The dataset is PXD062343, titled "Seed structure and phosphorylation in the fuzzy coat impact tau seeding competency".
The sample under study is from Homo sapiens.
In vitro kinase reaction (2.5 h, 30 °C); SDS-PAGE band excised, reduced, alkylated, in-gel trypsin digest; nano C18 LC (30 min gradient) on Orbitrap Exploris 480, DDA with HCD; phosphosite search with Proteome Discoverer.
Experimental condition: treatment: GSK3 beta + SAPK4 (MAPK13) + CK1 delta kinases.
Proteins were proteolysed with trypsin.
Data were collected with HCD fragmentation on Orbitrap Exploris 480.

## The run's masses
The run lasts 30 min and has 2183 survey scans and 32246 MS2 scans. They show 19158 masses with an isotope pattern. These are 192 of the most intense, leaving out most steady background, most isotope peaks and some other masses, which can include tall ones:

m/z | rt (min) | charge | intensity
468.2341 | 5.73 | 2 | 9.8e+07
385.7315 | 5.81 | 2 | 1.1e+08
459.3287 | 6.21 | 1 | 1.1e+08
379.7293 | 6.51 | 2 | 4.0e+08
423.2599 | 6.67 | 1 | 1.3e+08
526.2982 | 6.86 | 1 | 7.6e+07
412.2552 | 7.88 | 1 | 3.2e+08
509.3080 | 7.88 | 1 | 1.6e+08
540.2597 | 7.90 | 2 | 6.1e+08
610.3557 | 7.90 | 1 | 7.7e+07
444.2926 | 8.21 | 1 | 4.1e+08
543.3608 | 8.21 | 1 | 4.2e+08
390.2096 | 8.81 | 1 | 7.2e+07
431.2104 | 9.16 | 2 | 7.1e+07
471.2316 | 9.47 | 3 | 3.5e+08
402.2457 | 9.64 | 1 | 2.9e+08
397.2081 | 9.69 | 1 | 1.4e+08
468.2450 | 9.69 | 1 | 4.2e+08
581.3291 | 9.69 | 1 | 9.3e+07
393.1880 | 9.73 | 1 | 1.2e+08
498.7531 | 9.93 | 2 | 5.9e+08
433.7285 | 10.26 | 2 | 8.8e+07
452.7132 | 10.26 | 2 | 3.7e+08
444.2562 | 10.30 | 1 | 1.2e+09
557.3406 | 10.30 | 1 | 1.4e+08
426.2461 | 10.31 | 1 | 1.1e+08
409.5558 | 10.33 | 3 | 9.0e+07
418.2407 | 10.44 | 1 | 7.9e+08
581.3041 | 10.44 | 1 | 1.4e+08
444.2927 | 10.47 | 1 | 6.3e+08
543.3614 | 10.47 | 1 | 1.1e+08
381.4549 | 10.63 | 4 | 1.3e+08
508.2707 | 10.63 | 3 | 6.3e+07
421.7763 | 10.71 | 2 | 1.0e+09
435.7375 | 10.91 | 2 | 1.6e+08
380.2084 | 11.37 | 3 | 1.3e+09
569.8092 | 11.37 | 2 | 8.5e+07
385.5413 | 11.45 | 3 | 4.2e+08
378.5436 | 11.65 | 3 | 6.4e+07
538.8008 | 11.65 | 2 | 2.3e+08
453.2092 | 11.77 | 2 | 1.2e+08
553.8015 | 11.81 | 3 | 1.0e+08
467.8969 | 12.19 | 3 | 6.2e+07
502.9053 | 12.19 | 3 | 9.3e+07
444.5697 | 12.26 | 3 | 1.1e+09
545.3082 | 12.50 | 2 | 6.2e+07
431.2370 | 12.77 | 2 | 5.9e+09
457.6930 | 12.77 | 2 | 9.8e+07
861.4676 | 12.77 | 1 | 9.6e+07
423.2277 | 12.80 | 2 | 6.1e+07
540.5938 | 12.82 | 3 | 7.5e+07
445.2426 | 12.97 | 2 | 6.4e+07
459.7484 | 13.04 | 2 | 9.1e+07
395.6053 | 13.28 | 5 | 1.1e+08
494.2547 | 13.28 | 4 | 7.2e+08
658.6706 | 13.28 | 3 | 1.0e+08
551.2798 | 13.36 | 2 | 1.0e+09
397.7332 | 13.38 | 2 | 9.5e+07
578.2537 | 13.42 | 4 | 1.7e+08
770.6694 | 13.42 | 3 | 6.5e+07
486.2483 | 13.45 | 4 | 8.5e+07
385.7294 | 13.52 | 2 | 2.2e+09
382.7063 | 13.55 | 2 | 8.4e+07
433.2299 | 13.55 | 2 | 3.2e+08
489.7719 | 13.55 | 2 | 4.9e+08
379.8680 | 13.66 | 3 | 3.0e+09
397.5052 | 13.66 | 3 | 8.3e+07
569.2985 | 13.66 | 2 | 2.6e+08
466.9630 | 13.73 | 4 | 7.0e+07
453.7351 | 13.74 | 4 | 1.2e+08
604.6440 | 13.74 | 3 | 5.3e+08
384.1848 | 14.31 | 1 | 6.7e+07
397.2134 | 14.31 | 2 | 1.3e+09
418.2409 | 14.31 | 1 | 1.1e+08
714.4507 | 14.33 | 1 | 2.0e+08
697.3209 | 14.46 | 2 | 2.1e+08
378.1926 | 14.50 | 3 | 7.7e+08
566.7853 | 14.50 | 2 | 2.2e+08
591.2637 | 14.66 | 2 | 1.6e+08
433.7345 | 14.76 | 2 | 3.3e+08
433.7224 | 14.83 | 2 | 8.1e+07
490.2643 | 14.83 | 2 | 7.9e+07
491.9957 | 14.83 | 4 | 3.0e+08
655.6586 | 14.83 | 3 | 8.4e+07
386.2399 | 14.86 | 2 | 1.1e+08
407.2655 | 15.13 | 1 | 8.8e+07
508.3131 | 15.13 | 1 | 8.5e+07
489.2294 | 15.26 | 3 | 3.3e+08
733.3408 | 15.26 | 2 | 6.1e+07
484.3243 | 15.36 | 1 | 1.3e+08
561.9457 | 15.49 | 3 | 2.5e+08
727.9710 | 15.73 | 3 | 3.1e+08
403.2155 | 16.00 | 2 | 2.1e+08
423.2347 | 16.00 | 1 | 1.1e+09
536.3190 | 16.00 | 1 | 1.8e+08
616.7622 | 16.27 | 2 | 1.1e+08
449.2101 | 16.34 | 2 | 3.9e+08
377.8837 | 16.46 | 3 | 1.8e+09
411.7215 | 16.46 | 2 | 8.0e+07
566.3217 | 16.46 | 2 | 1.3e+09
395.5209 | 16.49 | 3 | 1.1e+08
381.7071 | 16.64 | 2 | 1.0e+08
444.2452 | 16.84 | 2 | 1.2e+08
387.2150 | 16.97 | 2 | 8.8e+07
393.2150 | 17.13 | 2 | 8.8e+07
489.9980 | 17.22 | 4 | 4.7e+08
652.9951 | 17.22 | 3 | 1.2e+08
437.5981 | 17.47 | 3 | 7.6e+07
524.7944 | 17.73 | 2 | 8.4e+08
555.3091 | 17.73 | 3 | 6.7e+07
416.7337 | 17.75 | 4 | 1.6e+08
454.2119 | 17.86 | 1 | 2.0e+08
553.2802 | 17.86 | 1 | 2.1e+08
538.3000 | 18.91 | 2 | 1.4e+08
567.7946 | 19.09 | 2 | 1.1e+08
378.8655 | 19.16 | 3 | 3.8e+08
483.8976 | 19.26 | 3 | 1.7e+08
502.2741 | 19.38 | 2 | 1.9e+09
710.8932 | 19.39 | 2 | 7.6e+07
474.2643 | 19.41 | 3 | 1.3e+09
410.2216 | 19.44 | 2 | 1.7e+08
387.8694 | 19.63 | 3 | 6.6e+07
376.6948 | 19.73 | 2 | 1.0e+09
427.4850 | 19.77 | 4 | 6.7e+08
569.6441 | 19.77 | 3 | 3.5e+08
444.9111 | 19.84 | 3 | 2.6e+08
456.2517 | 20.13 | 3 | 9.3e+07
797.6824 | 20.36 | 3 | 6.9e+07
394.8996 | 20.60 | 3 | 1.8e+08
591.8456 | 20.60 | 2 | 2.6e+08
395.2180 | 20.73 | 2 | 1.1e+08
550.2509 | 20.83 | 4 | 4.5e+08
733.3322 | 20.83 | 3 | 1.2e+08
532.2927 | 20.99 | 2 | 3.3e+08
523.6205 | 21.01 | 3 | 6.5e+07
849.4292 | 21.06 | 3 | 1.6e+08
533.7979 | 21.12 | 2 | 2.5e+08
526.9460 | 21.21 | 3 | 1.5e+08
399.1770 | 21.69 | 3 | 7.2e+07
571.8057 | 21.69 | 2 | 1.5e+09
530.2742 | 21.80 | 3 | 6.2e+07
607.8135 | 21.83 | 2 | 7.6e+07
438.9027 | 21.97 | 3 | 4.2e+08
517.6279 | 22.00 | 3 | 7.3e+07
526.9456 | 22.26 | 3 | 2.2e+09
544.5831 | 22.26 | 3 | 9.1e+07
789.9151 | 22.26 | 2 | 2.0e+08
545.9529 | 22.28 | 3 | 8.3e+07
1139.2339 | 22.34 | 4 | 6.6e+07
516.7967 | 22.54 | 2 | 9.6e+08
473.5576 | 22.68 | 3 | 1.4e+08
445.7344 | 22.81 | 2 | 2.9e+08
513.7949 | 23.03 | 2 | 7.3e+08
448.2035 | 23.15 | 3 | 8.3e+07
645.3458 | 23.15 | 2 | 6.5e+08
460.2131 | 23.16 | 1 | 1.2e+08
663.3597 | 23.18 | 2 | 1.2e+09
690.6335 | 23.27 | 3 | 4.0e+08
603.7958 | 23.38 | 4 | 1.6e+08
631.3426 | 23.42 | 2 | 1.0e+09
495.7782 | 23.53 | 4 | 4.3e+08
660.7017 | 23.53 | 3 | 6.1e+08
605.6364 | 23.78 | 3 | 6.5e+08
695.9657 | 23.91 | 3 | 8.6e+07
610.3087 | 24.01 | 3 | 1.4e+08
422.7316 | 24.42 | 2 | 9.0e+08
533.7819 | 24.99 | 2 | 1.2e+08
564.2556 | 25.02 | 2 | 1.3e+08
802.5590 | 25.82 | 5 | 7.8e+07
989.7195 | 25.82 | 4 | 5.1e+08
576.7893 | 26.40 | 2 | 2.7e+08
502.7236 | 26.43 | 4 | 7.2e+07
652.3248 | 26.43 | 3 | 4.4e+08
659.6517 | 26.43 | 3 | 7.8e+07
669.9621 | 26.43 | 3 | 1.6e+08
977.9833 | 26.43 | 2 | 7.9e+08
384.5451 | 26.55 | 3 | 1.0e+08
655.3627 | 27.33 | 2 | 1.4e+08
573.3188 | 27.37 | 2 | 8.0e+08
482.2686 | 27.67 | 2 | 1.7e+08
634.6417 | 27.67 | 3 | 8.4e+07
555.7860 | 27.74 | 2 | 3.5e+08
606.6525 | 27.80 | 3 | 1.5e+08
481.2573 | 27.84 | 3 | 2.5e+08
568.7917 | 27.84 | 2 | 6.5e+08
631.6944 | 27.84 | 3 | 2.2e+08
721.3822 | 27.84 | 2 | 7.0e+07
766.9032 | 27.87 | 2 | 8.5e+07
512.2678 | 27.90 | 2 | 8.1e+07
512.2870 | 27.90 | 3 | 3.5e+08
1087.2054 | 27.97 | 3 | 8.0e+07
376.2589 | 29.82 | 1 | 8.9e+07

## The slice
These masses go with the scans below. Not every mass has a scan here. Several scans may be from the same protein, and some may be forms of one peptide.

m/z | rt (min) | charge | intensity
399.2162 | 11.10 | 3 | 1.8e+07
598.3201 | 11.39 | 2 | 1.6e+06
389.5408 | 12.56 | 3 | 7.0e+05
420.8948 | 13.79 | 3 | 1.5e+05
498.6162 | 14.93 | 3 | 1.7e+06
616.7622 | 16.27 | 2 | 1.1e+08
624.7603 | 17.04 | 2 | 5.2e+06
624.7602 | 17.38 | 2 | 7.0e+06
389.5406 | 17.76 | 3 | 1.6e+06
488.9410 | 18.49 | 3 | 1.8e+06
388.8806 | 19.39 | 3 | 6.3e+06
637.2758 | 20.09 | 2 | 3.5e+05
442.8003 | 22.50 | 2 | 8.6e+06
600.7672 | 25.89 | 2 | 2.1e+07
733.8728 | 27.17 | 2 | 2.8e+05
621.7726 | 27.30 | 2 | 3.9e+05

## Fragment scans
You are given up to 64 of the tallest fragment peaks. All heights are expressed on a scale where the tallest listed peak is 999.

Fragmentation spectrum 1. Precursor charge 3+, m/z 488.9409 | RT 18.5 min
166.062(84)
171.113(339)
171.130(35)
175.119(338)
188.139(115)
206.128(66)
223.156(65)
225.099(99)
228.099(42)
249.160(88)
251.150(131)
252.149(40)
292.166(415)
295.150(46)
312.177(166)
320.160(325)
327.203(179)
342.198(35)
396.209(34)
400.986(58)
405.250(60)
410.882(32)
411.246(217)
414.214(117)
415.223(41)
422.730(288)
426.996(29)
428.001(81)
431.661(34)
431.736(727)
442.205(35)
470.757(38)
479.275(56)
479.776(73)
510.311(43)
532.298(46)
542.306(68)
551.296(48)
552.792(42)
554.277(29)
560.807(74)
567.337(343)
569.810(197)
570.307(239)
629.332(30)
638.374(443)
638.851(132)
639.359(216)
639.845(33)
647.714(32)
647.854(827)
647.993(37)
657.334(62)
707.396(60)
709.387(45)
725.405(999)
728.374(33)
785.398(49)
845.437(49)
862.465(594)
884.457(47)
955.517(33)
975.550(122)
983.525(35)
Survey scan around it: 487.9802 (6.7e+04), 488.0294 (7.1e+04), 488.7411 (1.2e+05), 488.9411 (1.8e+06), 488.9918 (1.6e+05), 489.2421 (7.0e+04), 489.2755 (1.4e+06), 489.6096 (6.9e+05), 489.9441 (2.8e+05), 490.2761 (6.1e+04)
Peak assignments:
725.405: y7
647.854: y11(2+)
431.736: y8(2+)
862.465: y8
638.374: y6
292.166: internal K[Formyl]Y-28
567.337: y5
171.113: b2
175.119: y1
320.160: internal K[Formyl]Y
422.730: y8-18(2+)
570.307: internal K[Formyl]YIH
411.246: y3
569.810: y10(2+)
327.203: b3
312.177: y2
638.851: y11-18(2+)
251.150: internal IH
975.550: y9
414.214: internal YIH
225.099: internal HS
560.807: y10-18(2+)
206.128: y3(2+)
223.156: internal IH-28
707.396: y7-18
479.275: y9-18(2+)
845.437: y8-17
295.150: y2-17
510.311: y4
Proposed peptide: GLK[Formyl]YIHSAGVVHR
P(correct): 0.90
Lower-ranked matches: n/a

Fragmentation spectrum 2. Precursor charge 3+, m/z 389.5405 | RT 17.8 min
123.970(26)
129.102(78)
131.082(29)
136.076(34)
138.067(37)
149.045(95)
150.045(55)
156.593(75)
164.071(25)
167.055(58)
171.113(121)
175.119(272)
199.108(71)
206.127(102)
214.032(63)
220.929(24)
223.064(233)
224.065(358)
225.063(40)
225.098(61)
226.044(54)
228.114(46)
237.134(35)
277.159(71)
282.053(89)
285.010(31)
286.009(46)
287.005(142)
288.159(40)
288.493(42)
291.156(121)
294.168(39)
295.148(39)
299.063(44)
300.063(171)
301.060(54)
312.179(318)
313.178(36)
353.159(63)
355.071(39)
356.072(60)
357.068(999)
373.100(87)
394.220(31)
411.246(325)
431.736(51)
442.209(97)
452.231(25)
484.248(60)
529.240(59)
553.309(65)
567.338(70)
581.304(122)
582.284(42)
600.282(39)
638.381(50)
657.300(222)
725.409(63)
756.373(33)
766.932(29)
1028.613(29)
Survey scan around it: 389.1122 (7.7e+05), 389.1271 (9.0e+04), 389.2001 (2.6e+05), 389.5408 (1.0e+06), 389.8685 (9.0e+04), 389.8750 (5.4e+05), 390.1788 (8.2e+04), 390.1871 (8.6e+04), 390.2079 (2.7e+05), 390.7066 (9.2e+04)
Against scan 1, this peptide measures about 298.20 Da lighter. Shared peaks include that scan's y1, y2, y3, y3(2+), y5, y6, y7 and y8(2+).
Peak assignments:
411.246: y3
312.179: y2
175.119: y1
657.300: b6
206.127: y3(2+)
442.209: b3
156.593: y2(2+)
277.159: a2
567.338: y5
353.159: internal HSAG
725.409: y7
529.240: b4
431.736: y8(2+)
638.381: y6
288.493: y8(3+) M+1
288.159: y8(3+)
295.148: y2-17
600.282: b5
294.168: y2-18
136.076: imm(Y)
756.373: b7
394.220: y3-17
164.071: a1
Proposed peptide: [Formyl]-YIHSAGVVHR
P(correct): 0.85
Lower-ranked matches: n/a

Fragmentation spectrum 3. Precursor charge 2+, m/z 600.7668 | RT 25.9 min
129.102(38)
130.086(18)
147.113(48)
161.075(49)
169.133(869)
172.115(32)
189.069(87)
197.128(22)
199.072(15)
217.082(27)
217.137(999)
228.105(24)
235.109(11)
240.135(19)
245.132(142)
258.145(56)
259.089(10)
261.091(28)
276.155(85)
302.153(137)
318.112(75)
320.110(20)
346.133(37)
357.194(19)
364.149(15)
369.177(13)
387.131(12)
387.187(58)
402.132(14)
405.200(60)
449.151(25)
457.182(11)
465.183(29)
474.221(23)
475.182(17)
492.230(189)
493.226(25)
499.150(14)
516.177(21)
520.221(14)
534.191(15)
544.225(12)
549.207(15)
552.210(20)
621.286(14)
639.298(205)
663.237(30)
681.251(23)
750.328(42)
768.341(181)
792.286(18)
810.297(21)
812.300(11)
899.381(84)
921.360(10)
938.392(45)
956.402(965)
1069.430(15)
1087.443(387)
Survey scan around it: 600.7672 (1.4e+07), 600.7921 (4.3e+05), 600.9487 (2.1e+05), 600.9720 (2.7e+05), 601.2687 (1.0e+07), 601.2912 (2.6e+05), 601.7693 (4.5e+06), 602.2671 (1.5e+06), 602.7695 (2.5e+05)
Peak assignments:
217.137: a2
956.402: y8
1087.443: y9
639.298: y5
492.230: y4
768.341: y6
245.132: b2
302.153: b3
189.069: internal MG
276.155: y2
899.381: y7
318.112: internal GME
405.200: y3
387.187: y3-18
258.145: y2-18
161.075: internal MG-28
147.113: y1
938.392: y8-18
750.328: y6-18
129.102: y1-18
465.183: internal GMEF
261.091: internal ME
217.082: internal SE
449.151: internal MGME
474.221: y4-18
320.110: internal MGM
130.086: y1-17
1069.430: y9-18
199.072: internal SE-18
364.149: internal EFS
621.286: y5-18
544.225: y9(2+)
235.109: internal FS
Proposed peptide: IMGMEFSEEK
P(correct): 0.99
Lower-ranked matches: n/a

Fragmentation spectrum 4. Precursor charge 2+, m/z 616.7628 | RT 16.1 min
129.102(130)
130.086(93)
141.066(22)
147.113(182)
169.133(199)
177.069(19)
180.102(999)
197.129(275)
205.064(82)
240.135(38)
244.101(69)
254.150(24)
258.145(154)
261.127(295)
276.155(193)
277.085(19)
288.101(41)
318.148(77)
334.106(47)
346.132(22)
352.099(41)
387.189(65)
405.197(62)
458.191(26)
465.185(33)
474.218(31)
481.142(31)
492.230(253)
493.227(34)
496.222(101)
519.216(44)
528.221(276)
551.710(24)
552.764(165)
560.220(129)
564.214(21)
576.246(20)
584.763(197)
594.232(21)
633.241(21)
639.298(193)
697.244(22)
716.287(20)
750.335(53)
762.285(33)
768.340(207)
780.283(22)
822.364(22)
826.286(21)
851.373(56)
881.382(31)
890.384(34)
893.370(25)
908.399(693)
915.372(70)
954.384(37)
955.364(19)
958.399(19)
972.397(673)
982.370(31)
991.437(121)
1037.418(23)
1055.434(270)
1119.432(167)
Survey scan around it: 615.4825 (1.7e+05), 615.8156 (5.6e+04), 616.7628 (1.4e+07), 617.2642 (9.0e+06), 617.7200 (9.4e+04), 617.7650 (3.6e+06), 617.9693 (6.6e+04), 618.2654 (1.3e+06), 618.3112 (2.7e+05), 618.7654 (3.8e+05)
Relative to scan 3, the neutral mass is about 31.99 Da heavier. Shared peaks include scan 3's y1, y2, y3, y4, y5 and y6. Shifted by that mass, divided by the ion's charge: scan 3's y9 to 1119.432, y9(2+) to 560.220.
Peak assignments:
908.399: y8-64
972.397: y8
261.127: b2
528.221: y9-64(2+)
197.129: b2-64
1055.434: y9-64
492.230: y4
768.340: y6
584.763: p-64(2+)
276.155: y2
639.298: y5
147.113: y1
1119.432: y9
258.145: y2-18
129.102: y1-18
560.220: y9(2+)
130.086: y1-17
205.064: internal M[Oxidation]G
318.148: b3
915.372: y7
387.189: y3-18
405.197: y3
851.373: y7-64
750.335: y6-18
334.106: internal GM[Oxidation]E
352.099: internal M[Oxidation]GM[Oxidation]
954.384: y8-18
465.185: b4
474.218: y4-18
481.142: internal M[Oxidation]GM[Oxidation]E
458.191: y7(2+)
893.370: b8-64
254.150: b3-64
551.710: y9-17(2+)
594.232: b5
277.085: internal M[Oxidation]E
177.069: internal M[Oxidation]G-28
955.364: y8-17
Proposed peptide: IM[Oxidation]GM[Oxidation]EFSEEK
P(correct): 0.99
Lower-ranked matches: n/a

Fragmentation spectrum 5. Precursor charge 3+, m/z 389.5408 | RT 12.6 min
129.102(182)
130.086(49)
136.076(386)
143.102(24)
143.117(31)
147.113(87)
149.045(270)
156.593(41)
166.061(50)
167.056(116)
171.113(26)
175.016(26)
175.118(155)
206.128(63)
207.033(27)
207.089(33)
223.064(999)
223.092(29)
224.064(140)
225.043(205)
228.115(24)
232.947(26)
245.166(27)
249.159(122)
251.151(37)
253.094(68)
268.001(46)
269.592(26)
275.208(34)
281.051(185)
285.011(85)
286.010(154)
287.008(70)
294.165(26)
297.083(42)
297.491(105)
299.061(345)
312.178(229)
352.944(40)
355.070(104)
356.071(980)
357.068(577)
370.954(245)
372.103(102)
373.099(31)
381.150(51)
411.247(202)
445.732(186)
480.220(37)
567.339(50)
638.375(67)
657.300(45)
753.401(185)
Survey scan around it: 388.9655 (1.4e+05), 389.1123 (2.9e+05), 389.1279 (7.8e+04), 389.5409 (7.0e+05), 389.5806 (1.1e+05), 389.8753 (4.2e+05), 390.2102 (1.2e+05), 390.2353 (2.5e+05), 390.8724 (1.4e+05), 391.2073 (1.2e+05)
Same precursor as scan 2, but 5 min earlier. A modification may sit on another residue here, which would move the fragments between the two sites. Recurring here: that scan's b6, y1, y2, y2(2+), y3, y3(2+), y5 and y6.
Peak assignments:
136.076: imm(Y)
312.178: y2
411.247: y3
445.732: y8(2+)
753.401: y7
175.118: y1
249.159: a2
297.491: y8(3+)
638.375: y6
206.128: y3(2+)
381.150: internal HS[Formyl]AG
567.339: y5
657.300: b6
156.593: y2(2+)
294.165: y2-18
Proposed peptide: YIHS[Formyl]AGVVHR
P(correct): 0.90
Lower-ranked matches: n/a

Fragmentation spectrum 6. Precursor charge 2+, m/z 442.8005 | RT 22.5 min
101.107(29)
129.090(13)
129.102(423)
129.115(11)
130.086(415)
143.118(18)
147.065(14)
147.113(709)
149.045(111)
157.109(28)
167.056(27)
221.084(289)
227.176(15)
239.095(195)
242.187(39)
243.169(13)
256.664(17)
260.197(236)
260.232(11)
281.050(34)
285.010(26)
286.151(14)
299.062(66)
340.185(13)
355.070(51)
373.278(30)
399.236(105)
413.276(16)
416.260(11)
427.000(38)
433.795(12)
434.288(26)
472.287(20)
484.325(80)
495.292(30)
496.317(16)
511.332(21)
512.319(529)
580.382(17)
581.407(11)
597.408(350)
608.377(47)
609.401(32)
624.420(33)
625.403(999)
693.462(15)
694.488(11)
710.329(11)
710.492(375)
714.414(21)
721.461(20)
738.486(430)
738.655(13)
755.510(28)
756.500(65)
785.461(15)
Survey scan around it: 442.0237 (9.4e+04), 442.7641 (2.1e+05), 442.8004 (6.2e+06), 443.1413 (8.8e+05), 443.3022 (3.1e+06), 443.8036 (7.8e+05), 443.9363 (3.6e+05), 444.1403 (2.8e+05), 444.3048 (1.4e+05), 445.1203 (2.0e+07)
Peak assignments:
625.403: b5
147.113: y1
512.319: b4
738.486: b6
129.102: y1-18
130.086: y1-17
710.492: a6
597.408: a5
260.197: y2
399.236: b3
484.325: a4
608.377: b5-17
242.187: y2-18
373.278: y3
495.292: b4-17
101.107: imm(K)
434.288: p-17(2+)
721.461: b6-17
256.664: b4(2+)
227.176: internal LL
286.151: b2
243.169: y2-17
433.795: p-18(2+)
129.115: a1
Proposed peptide: RELLLLK
P(correct): 0.98
Lower-ranked matches: n/a

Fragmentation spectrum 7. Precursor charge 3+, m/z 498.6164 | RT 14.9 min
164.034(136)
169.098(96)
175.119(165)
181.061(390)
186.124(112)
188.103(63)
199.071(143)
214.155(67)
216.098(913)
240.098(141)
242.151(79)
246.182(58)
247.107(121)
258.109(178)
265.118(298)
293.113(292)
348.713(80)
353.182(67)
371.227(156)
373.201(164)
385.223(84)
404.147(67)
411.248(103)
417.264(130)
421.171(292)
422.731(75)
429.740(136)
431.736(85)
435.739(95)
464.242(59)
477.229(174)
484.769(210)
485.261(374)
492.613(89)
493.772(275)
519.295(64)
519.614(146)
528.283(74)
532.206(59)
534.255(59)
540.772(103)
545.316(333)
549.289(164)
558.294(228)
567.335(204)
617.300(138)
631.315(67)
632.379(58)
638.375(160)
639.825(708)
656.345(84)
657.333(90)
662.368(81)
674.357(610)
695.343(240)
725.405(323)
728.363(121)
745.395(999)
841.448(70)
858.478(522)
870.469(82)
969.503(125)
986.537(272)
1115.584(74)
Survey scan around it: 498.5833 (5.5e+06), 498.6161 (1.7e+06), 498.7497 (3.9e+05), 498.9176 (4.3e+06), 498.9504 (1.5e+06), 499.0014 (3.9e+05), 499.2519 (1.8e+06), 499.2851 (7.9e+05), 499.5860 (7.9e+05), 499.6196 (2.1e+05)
Peak assignments:
725.405: y7
567.335: y5
175.119: y1
638.375: y6
411.248: y3
492.613: p-18(3+)
431.736: y8(2+)
385.223: b6(2+)
662.368: y11(2+)
422.731: y8-18(2+)
519.295: b4
632.379: b5
Proposed peptide: GLK[Carbamidomethyl]YIHSAGVVHR
P(correct): 0.40
Lower-ranked matches: n/a

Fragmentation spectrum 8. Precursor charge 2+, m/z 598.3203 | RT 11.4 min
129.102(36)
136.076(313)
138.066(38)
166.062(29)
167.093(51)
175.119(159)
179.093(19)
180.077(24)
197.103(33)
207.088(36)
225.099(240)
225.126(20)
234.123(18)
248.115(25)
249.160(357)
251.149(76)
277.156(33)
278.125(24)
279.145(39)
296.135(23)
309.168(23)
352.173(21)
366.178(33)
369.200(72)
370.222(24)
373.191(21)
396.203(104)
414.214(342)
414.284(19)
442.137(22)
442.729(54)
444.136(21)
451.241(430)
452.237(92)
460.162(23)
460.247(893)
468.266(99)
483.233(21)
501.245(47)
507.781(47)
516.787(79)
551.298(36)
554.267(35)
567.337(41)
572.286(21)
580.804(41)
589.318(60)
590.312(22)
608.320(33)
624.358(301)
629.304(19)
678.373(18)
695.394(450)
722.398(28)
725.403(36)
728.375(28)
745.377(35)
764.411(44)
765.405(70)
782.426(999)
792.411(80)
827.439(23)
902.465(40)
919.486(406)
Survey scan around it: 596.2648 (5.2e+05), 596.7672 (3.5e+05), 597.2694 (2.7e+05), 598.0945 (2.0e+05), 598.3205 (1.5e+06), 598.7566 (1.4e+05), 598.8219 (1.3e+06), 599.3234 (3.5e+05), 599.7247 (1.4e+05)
Against scan 5, the neutral mass is about 29.03 Da heavier. Recurring here: scan 5's y1. Moved by the same mass, divided by the ion's charge: that scan's y7 to 782.426, y8(2+) to 460.247.
Peak assignments:
782.426: y7
460.247: y8(2+)
695.394: y6
451.241: y3-17
919.486: y8
249.160: a2
414.214: b3
136.076: imm(Y)
624.358: y5
225.099: internal HS
175.119: y1
396.203: b3-18
468.266: y3
516.787: y9(2+)
251.149: internal IH
369.200: y2
765.405: y7-17
589.318: p-18(2+)
507.781: y9-18(2+)
501.245: b4
764.411: y7-18
567.337: y4
902.465: y8-17
207.088: internal HS-18
554.267: b5-18
277.156: b2
197.103: internal HS-28
728.375: b7
278.125: internal HSA-18
827.439: b8
296.135: internal HSA
572.286: b5
352.173: y2-17
483.233: b4-18
629.304: b6
678.373: y6-17
Proposed peptide: YIHSAGVVH[Carbamidomethyl]R
P(correct): 0.90
Lower-ranked matches: n/a

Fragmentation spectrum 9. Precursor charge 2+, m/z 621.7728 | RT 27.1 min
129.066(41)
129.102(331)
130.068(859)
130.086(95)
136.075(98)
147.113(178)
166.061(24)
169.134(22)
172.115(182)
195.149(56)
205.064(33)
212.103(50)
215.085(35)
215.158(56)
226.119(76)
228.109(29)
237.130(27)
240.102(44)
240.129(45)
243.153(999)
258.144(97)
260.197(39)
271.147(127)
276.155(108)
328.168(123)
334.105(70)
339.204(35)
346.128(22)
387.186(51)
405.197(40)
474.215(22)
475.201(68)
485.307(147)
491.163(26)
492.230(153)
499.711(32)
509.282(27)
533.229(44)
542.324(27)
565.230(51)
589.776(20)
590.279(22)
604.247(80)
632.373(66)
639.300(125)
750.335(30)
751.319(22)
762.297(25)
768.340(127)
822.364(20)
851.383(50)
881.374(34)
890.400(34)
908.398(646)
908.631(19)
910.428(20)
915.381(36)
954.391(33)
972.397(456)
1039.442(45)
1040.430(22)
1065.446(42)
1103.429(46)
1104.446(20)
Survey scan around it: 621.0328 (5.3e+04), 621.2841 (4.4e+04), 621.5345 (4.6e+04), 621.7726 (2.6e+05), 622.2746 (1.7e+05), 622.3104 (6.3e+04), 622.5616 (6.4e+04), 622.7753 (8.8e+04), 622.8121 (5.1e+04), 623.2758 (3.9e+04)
Relative to scan 4, this peptide measures about 10.02 Da heavier. Recurring here: scan 4's y1, y2, y3, y4, y5, y6, y7 and y8. Shifted by that mass: that scan's b2 to 271.147, b3 to 328.168, b4 to 475.201, b5 to 604.247.
Peak assignments:
243.153: a2
908.398: y8-64
972.397: y8
129.102: y1-18
147.113: y1
492.230: y4
271.147: b2
768.340: y6
639.300: y5
328.168: b3
276.155: y2
258.144: y2-18
130.086: y1-17
604.247: b5
334.105: internal GM[Oxidation]E
475.201: b4
387.186: y3-18
1103.429: y9
1039.442: y9-64
405.197: y3
915.381: y7
954.391: y8-18
205.064: internal GM[Oxidation]
750.335: y6-18
474.215: y4-18
590.279: p-64(2+) M+1
751.319: b6
589.776: p-64(2+)
Proposed peptide: [Delta:H(2)C(2)]-IMGM[Oxidation]EFSEEK
P(correct): 0.85
Lower-ranked matches: n/a

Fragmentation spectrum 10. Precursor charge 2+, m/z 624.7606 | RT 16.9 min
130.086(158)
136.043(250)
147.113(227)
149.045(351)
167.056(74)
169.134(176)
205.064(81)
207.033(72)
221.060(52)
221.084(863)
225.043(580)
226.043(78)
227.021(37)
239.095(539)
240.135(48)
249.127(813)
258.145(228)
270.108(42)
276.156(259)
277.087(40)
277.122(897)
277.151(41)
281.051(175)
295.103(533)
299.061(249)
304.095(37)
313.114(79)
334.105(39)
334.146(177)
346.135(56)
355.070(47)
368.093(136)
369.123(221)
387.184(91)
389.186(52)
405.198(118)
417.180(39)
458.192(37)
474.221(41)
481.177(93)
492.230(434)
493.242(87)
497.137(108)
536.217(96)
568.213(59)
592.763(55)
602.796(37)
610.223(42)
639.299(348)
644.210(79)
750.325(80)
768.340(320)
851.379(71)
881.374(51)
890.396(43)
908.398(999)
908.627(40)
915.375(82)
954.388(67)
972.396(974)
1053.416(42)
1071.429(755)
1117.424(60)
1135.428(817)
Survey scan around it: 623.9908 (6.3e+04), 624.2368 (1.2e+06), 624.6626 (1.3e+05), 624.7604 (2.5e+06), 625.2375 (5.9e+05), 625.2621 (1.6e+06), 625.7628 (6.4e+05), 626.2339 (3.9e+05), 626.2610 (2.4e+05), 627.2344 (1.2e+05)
Relative to scan 4, this peptide measures about 16.00 Da heavier. Shared peaks include that scan's y2, y3, y4, y5, y6, y7, y7(2+) and y8. Shifted by that mass: scan 4's b2 to 277.122, b3 to 334.146, b4 to 481.177, b5 to 610.223, y9 to 1135.428.
Peak assignments:
908.398: y8-64
972.396: y8
277.122: b2
1135.428: y9
249.127: a2
1071.429: y9-64
492.230: y4
639.299: y5
768.340: y6
276.156: y2
258.145: y2-18
147.113: y1
334.146: b3
130.086: y1-17
368.093: internal M[Dioxidation]GM[Oxidation]
405.198: y3
497.137: internal M[Dioxidation]GM[Oxidation]E
536.217: y9-64(2+)
481.177: b4
387.184: y3-18
915.375: y7
205.064: internal GM[Oxidation]
750.325: y6-18
851.379: y7-64
954.388: y8-18
1117.424: y9-18
568.213: y9(2+)
592.763: p-64(2+)
221.060: internal M[Dioxidation]G
610.223: b5
474.221: y4-18
277.087: internal M[Oxidation]E
334.105: internal GM[Oxidation]E
417.180: b4-64
458.192: y7(2+)
Proposed peptide: IM[Dioxidation]GM[Oxidation]EFSEEK
P(correct): 0.90
Lower-ranked matches: n/a

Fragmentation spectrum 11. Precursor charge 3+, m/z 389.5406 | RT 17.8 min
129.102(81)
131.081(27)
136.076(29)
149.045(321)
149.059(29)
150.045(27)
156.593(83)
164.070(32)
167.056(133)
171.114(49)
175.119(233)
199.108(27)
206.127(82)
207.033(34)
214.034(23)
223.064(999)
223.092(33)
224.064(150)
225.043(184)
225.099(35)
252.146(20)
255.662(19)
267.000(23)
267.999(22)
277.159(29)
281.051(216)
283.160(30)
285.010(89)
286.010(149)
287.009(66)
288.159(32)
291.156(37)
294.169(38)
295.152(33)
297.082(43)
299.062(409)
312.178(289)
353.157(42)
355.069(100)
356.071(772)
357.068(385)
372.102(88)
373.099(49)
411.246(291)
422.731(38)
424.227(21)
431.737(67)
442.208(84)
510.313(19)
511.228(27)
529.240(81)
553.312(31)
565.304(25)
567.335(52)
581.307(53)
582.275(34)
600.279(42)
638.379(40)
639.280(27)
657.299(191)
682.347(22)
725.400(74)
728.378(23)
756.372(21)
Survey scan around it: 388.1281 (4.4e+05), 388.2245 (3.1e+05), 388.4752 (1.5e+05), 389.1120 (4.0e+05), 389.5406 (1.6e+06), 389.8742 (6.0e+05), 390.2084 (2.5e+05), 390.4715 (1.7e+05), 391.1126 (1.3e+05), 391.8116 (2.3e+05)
Same precursor as scan 2 and at about the same time. Recurring here: scan 2's y2(2+), y3, y3(2+), y5, y6, y7, y8(2+) and y8(3+).
Peak assignments:
411.246: y3
312.178: y2
175.119: y1
657.299: b6
442.208: b3
156.593: y2(2+)
206.127: y3(2+)
529.240: b4
725.400: y7
431.737: y8(2+)
567.335: y5
353.157: internal HSAG
600.279: b5
638.379: y6
294.169: y2-18
422.731: y8-18(2+)
582.275: b5-18
295.152: y2-17
164.070: a1
288.159: y8(3+)
277.159: a2
136.076: imm(Y)
639.280: b6-18
511.228: b4-18
728.378: a7
756.372: b7
255.662: y4(2+)
510.313: y4
Proposed peptide: [Formyl]-YIHSAGVVHR
P(correct): 0.85
Lower-ranked matches: n/a

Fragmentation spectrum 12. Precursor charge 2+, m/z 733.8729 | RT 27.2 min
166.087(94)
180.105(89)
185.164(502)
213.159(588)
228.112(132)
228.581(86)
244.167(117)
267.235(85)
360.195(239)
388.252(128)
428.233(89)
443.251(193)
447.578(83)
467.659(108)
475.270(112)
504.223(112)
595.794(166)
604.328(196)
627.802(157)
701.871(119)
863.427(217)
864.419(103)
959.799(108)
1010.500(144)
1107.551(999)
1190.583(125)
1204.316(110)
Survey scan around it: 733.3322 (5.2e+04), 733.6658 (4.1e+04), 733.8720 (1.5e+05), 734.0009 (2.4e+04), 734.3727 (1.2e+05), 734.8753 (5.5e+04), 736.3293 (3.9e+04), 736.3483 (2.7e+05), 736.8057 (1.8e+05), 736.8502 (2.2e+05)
Peak assignments:
1107.551: y9
213.159: b2
185.164: a2
360.195: b3
863.427: b7
604.328: b5
595.794: y10-64(2+)
627.802: y10(2+)
1010.500: y8
388.252: y3
1190.583: y10-64
701.871: p-64(2+)
Proposed peptide: LVM[Oxidation]PFMQTDLQK
P(correct): 0.99
Lower-ranked matches: n/a

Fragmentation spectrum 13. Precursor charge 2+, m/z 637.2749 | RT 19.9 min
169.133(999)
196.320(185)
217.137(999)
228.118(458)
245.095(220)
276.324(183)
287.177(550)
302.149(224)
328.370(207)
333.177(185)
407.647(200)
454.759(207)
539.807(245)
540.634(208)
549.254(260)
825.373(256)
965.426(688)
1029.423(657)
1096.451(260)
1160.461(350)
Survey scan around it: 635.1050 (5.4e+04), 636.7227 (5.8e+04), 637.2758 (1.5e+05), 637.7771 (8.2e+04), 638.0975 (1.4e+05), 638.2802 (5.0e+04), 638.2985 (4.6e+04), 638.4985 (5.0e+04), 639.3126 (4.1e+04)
Relative to scan 3, this peptide measures about 73.02 Da heavier. Shared peaks include scan 3's b3. Shifted by that mass: that scan's y8 to 1029.423, y9 to 1160.461.
Peak assignments:
217.137: a2
965.426: y8-64
1029.423: y8
1160.461: y9
549.254: y4
825.373: y6
302.149: b3
333.177: y2
Proposed peptide: IMGM[Oxidation]EFSEE[Carbamidomethyl]K
P(correct): 0.65
Lower-ranked matches: n/a

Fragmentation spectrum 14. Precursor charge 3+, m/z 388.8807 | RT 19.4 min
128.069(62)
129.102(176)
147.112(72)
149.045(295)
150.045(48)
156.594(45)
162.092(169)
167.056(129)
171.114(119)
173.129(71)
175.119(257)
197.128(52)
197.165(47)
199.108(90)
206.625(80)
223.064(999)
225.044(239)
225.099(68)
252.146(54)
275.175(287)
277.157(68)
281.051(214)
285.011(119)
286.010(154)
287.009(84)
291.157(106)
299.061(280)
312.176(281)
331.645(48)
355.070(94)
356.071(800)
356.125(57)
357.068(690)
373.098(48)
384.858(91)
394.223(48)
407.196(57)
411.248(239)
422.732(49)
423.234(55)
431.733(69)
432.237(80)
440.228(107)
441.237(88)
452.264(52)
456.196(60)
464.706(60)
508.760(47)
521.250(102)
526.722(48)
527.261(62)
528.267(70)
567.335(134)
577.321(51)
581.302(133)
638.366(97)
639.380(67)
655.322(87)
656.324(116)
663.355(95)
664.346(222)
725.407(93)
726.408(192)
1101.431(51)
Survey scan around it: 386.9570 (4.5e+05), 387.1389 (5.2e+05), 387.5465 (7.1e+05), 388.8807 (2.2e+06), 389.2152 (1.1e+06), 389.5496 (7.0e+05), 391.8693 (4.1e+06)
Against scan 2, the neutral mass is about 1.98 Da lighter. The peaks in common include scan 2's y1, y2, y2(2+), y3, y5, y6, y7 and y8(2+). Moved by the same mass: that scan's b3 to 440.228, b4 to 527.261, b6 to 655.322.
Peak assignments:
275.175: a2
312.176: y2
175.119: y1
411.248: y3
162.092: a1
567.335: y5
440.228: b3
638.366: y6
725.407: y7
655.322: b6
431.733: y8(2+)
527.261: b4
422.732: y8-18(2+)
394.223: y3-17
156.594: y2(2+)
Proposed peptide: [Delta:H(2)C(2)]-YIHSAGVVHR
P(correct): 0.80
Lower-ranked matches: n/a

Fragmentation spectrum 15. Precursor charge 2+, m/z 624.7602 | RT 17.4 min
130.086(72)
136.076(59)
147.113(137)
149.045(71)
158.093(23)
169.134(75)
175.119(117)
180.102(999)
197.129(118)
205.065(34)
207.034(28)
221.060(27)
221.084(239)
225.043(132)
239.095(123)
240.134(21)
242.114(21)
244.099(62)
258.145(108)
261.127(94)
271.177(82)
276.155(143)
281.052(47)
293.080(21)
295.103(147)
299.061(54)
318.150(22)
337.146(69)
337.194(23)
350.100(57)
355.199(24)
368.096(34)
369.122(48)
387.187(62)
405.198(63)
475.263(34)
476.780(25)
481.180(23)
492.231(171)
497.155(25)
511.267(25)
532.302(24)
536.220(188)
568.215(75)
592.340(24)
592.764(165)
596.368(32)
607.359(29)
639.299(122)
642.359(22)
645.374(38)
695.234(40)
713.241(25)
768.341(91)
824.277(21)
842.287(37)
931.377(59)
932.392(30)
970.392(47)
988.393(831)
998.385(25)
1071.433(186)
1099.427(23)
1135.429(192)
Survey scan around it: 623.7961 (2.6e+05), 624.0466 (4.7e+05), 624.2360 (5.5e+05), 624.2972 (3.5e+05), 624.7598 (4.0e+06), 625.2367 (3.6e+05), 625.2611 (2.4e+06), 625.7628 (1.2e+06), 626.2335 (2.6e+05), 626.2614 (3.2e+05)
Same precursor as scan 10. A modification may sit on another residue here, which would move the fragments between the two sites. Recurring here: scan 10's y1, y2, y3, y4, y5, y6, y9 and y9(2+).
Peak assignments:
988.393: y8
1135.429: y9
536.220: y9-64(2+)
1071.433: y9-64
492.231: y4
592.764: p-64(2+)
276.155: y2
147.113: y1
639.299: y5
197.129: b2-64
258.145: y2-18
261.127: b2
768.341: y6
568.215: y9(2+)
130.086: y1-17
405.198: y3
387.187: y3-18
931.377: y7
350.100: internal GM[Dioxidation]E
368.096: internal M[Oxidation]GM[Dioxidation]
481.180: b4
318.150: b3
Proposed peptide: IM[Oxidation]GM[Dioxidation]EFSEEK
P(correct): 0.90
Lower-ranked matches: n/a

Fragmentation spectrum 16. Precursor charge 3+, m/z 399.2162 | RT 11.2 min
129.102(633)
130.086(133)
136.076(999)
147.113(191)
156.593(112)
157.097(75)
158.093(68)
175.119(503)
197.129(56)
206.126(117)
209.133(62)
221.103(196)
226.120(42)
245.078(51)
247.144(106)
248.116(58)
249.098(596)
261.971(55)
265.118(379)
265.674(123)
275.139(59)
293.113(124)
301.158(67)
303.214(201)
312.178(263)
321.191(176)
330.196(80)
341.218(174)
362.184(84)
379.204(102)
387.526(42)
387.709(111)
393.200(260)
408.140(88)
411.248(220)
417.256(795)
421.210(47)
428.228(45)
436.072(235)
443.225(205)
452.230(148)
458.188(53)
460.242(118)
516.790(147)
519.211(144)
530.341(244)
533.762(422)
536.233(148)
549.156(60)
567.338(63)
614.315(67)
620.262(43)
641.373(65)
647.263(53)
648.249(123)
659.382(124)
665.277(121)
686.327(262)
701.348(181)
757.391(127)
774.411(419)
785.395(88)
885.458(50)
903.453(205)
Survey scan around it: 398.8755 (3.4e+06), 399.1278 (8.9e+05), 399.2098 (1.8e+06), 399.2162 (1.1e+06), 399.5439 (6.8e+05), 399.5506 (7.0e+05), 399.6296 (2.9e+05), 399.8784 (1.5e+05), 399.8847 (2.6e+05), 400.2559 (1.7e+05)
The same neutral mass as scan 8, at another charge and at about the same time. A modification may sit on another residue here, which would move the fragments between the two sites. The peaks in common include scan 8's y1, y8(2+) and y9(2+).
Peak assignments:
136.076: imm(Y)
175.119: y1
312.178: y2
686.327: b6
393.200: b7(2+)
411.248: y3
516.790: y9(2+)
460.242: y8(2+)
206.126: y3(2+)
156.593: y2(2+)
247.144: y4-17(2+)
785.395: b7
158.093: y1-17
567.338: y5
Proposed peptide: YIH[Carbamidomethyl]SAGVVHR
P(correct): 0.70
Lower-ranked matches: n/a

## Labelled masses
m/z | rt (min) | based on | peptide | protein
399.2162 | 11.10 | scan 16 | YIH[Carbamidomethyl]SAGVVHR (uncertain) | MAPK13, if the peptide is right
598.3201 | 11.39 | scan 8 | YIHSAGVVH[Carbamidomethyl]R | MAPK13
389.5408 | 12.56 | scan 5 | YIHS[Formyl]AGVVHR | MAPK13
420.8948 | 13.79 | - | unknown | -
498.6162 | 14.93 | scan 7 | GLK[Carbamidomethyl]YIHSAGVVHR (only a guess) | MAPK13, if the peptide is right
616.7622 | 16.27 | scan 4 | IM[Oxidation]GM[Oxidation]EFSEEK | MAPK13
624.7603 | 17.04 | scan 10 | IM[Dioxidation]GM[Oxidation]EFSEEK | MAPK13
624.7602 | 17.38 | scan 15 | IM[Oxidation]GM[Dioxidation]EFSEEK | MAPK13
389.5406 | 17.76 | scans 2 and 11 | [Formyl]-YIHSAGVVHR | MAPK13
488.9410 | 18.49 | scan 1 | GLK[Formyl]YIHSAGVVHR | MAPK13
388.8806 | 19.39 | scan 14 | [Delta:H(2)C(2)]-YIHSAGVVHR (uncertain) | MAPK13, if the peptide is right
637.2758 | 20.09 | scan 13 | IMGM[Oxidation]EFSEE[Carbamidomethyl]K (uncertain) | MAPK13, if the peptide is right
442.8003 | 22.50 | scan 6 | RELLLLK | MAPK13
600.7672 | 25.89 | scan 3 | IMGMEFSEEK | MAPK13
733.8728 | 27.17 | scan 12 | LVM[Oxidation]PFMQTDLQK | MAPK13
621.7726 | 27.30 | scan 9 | [Delta:H(2)C(2)]-IMGM[Oxidation]EFSEEK | MAPK13

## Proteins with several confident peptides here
- Scans 1, 2, 3, 4, 5, 6, 8, 9, 10, 11, 12 and 15: 5 peptides of Mitogen-activated protein kinase 13 (MAPK13, O15264). These scans cover residues 71-77, 105-126 and 137-149 of its 365 residues. Scans 7, 13, 14 and 16 may belong here too.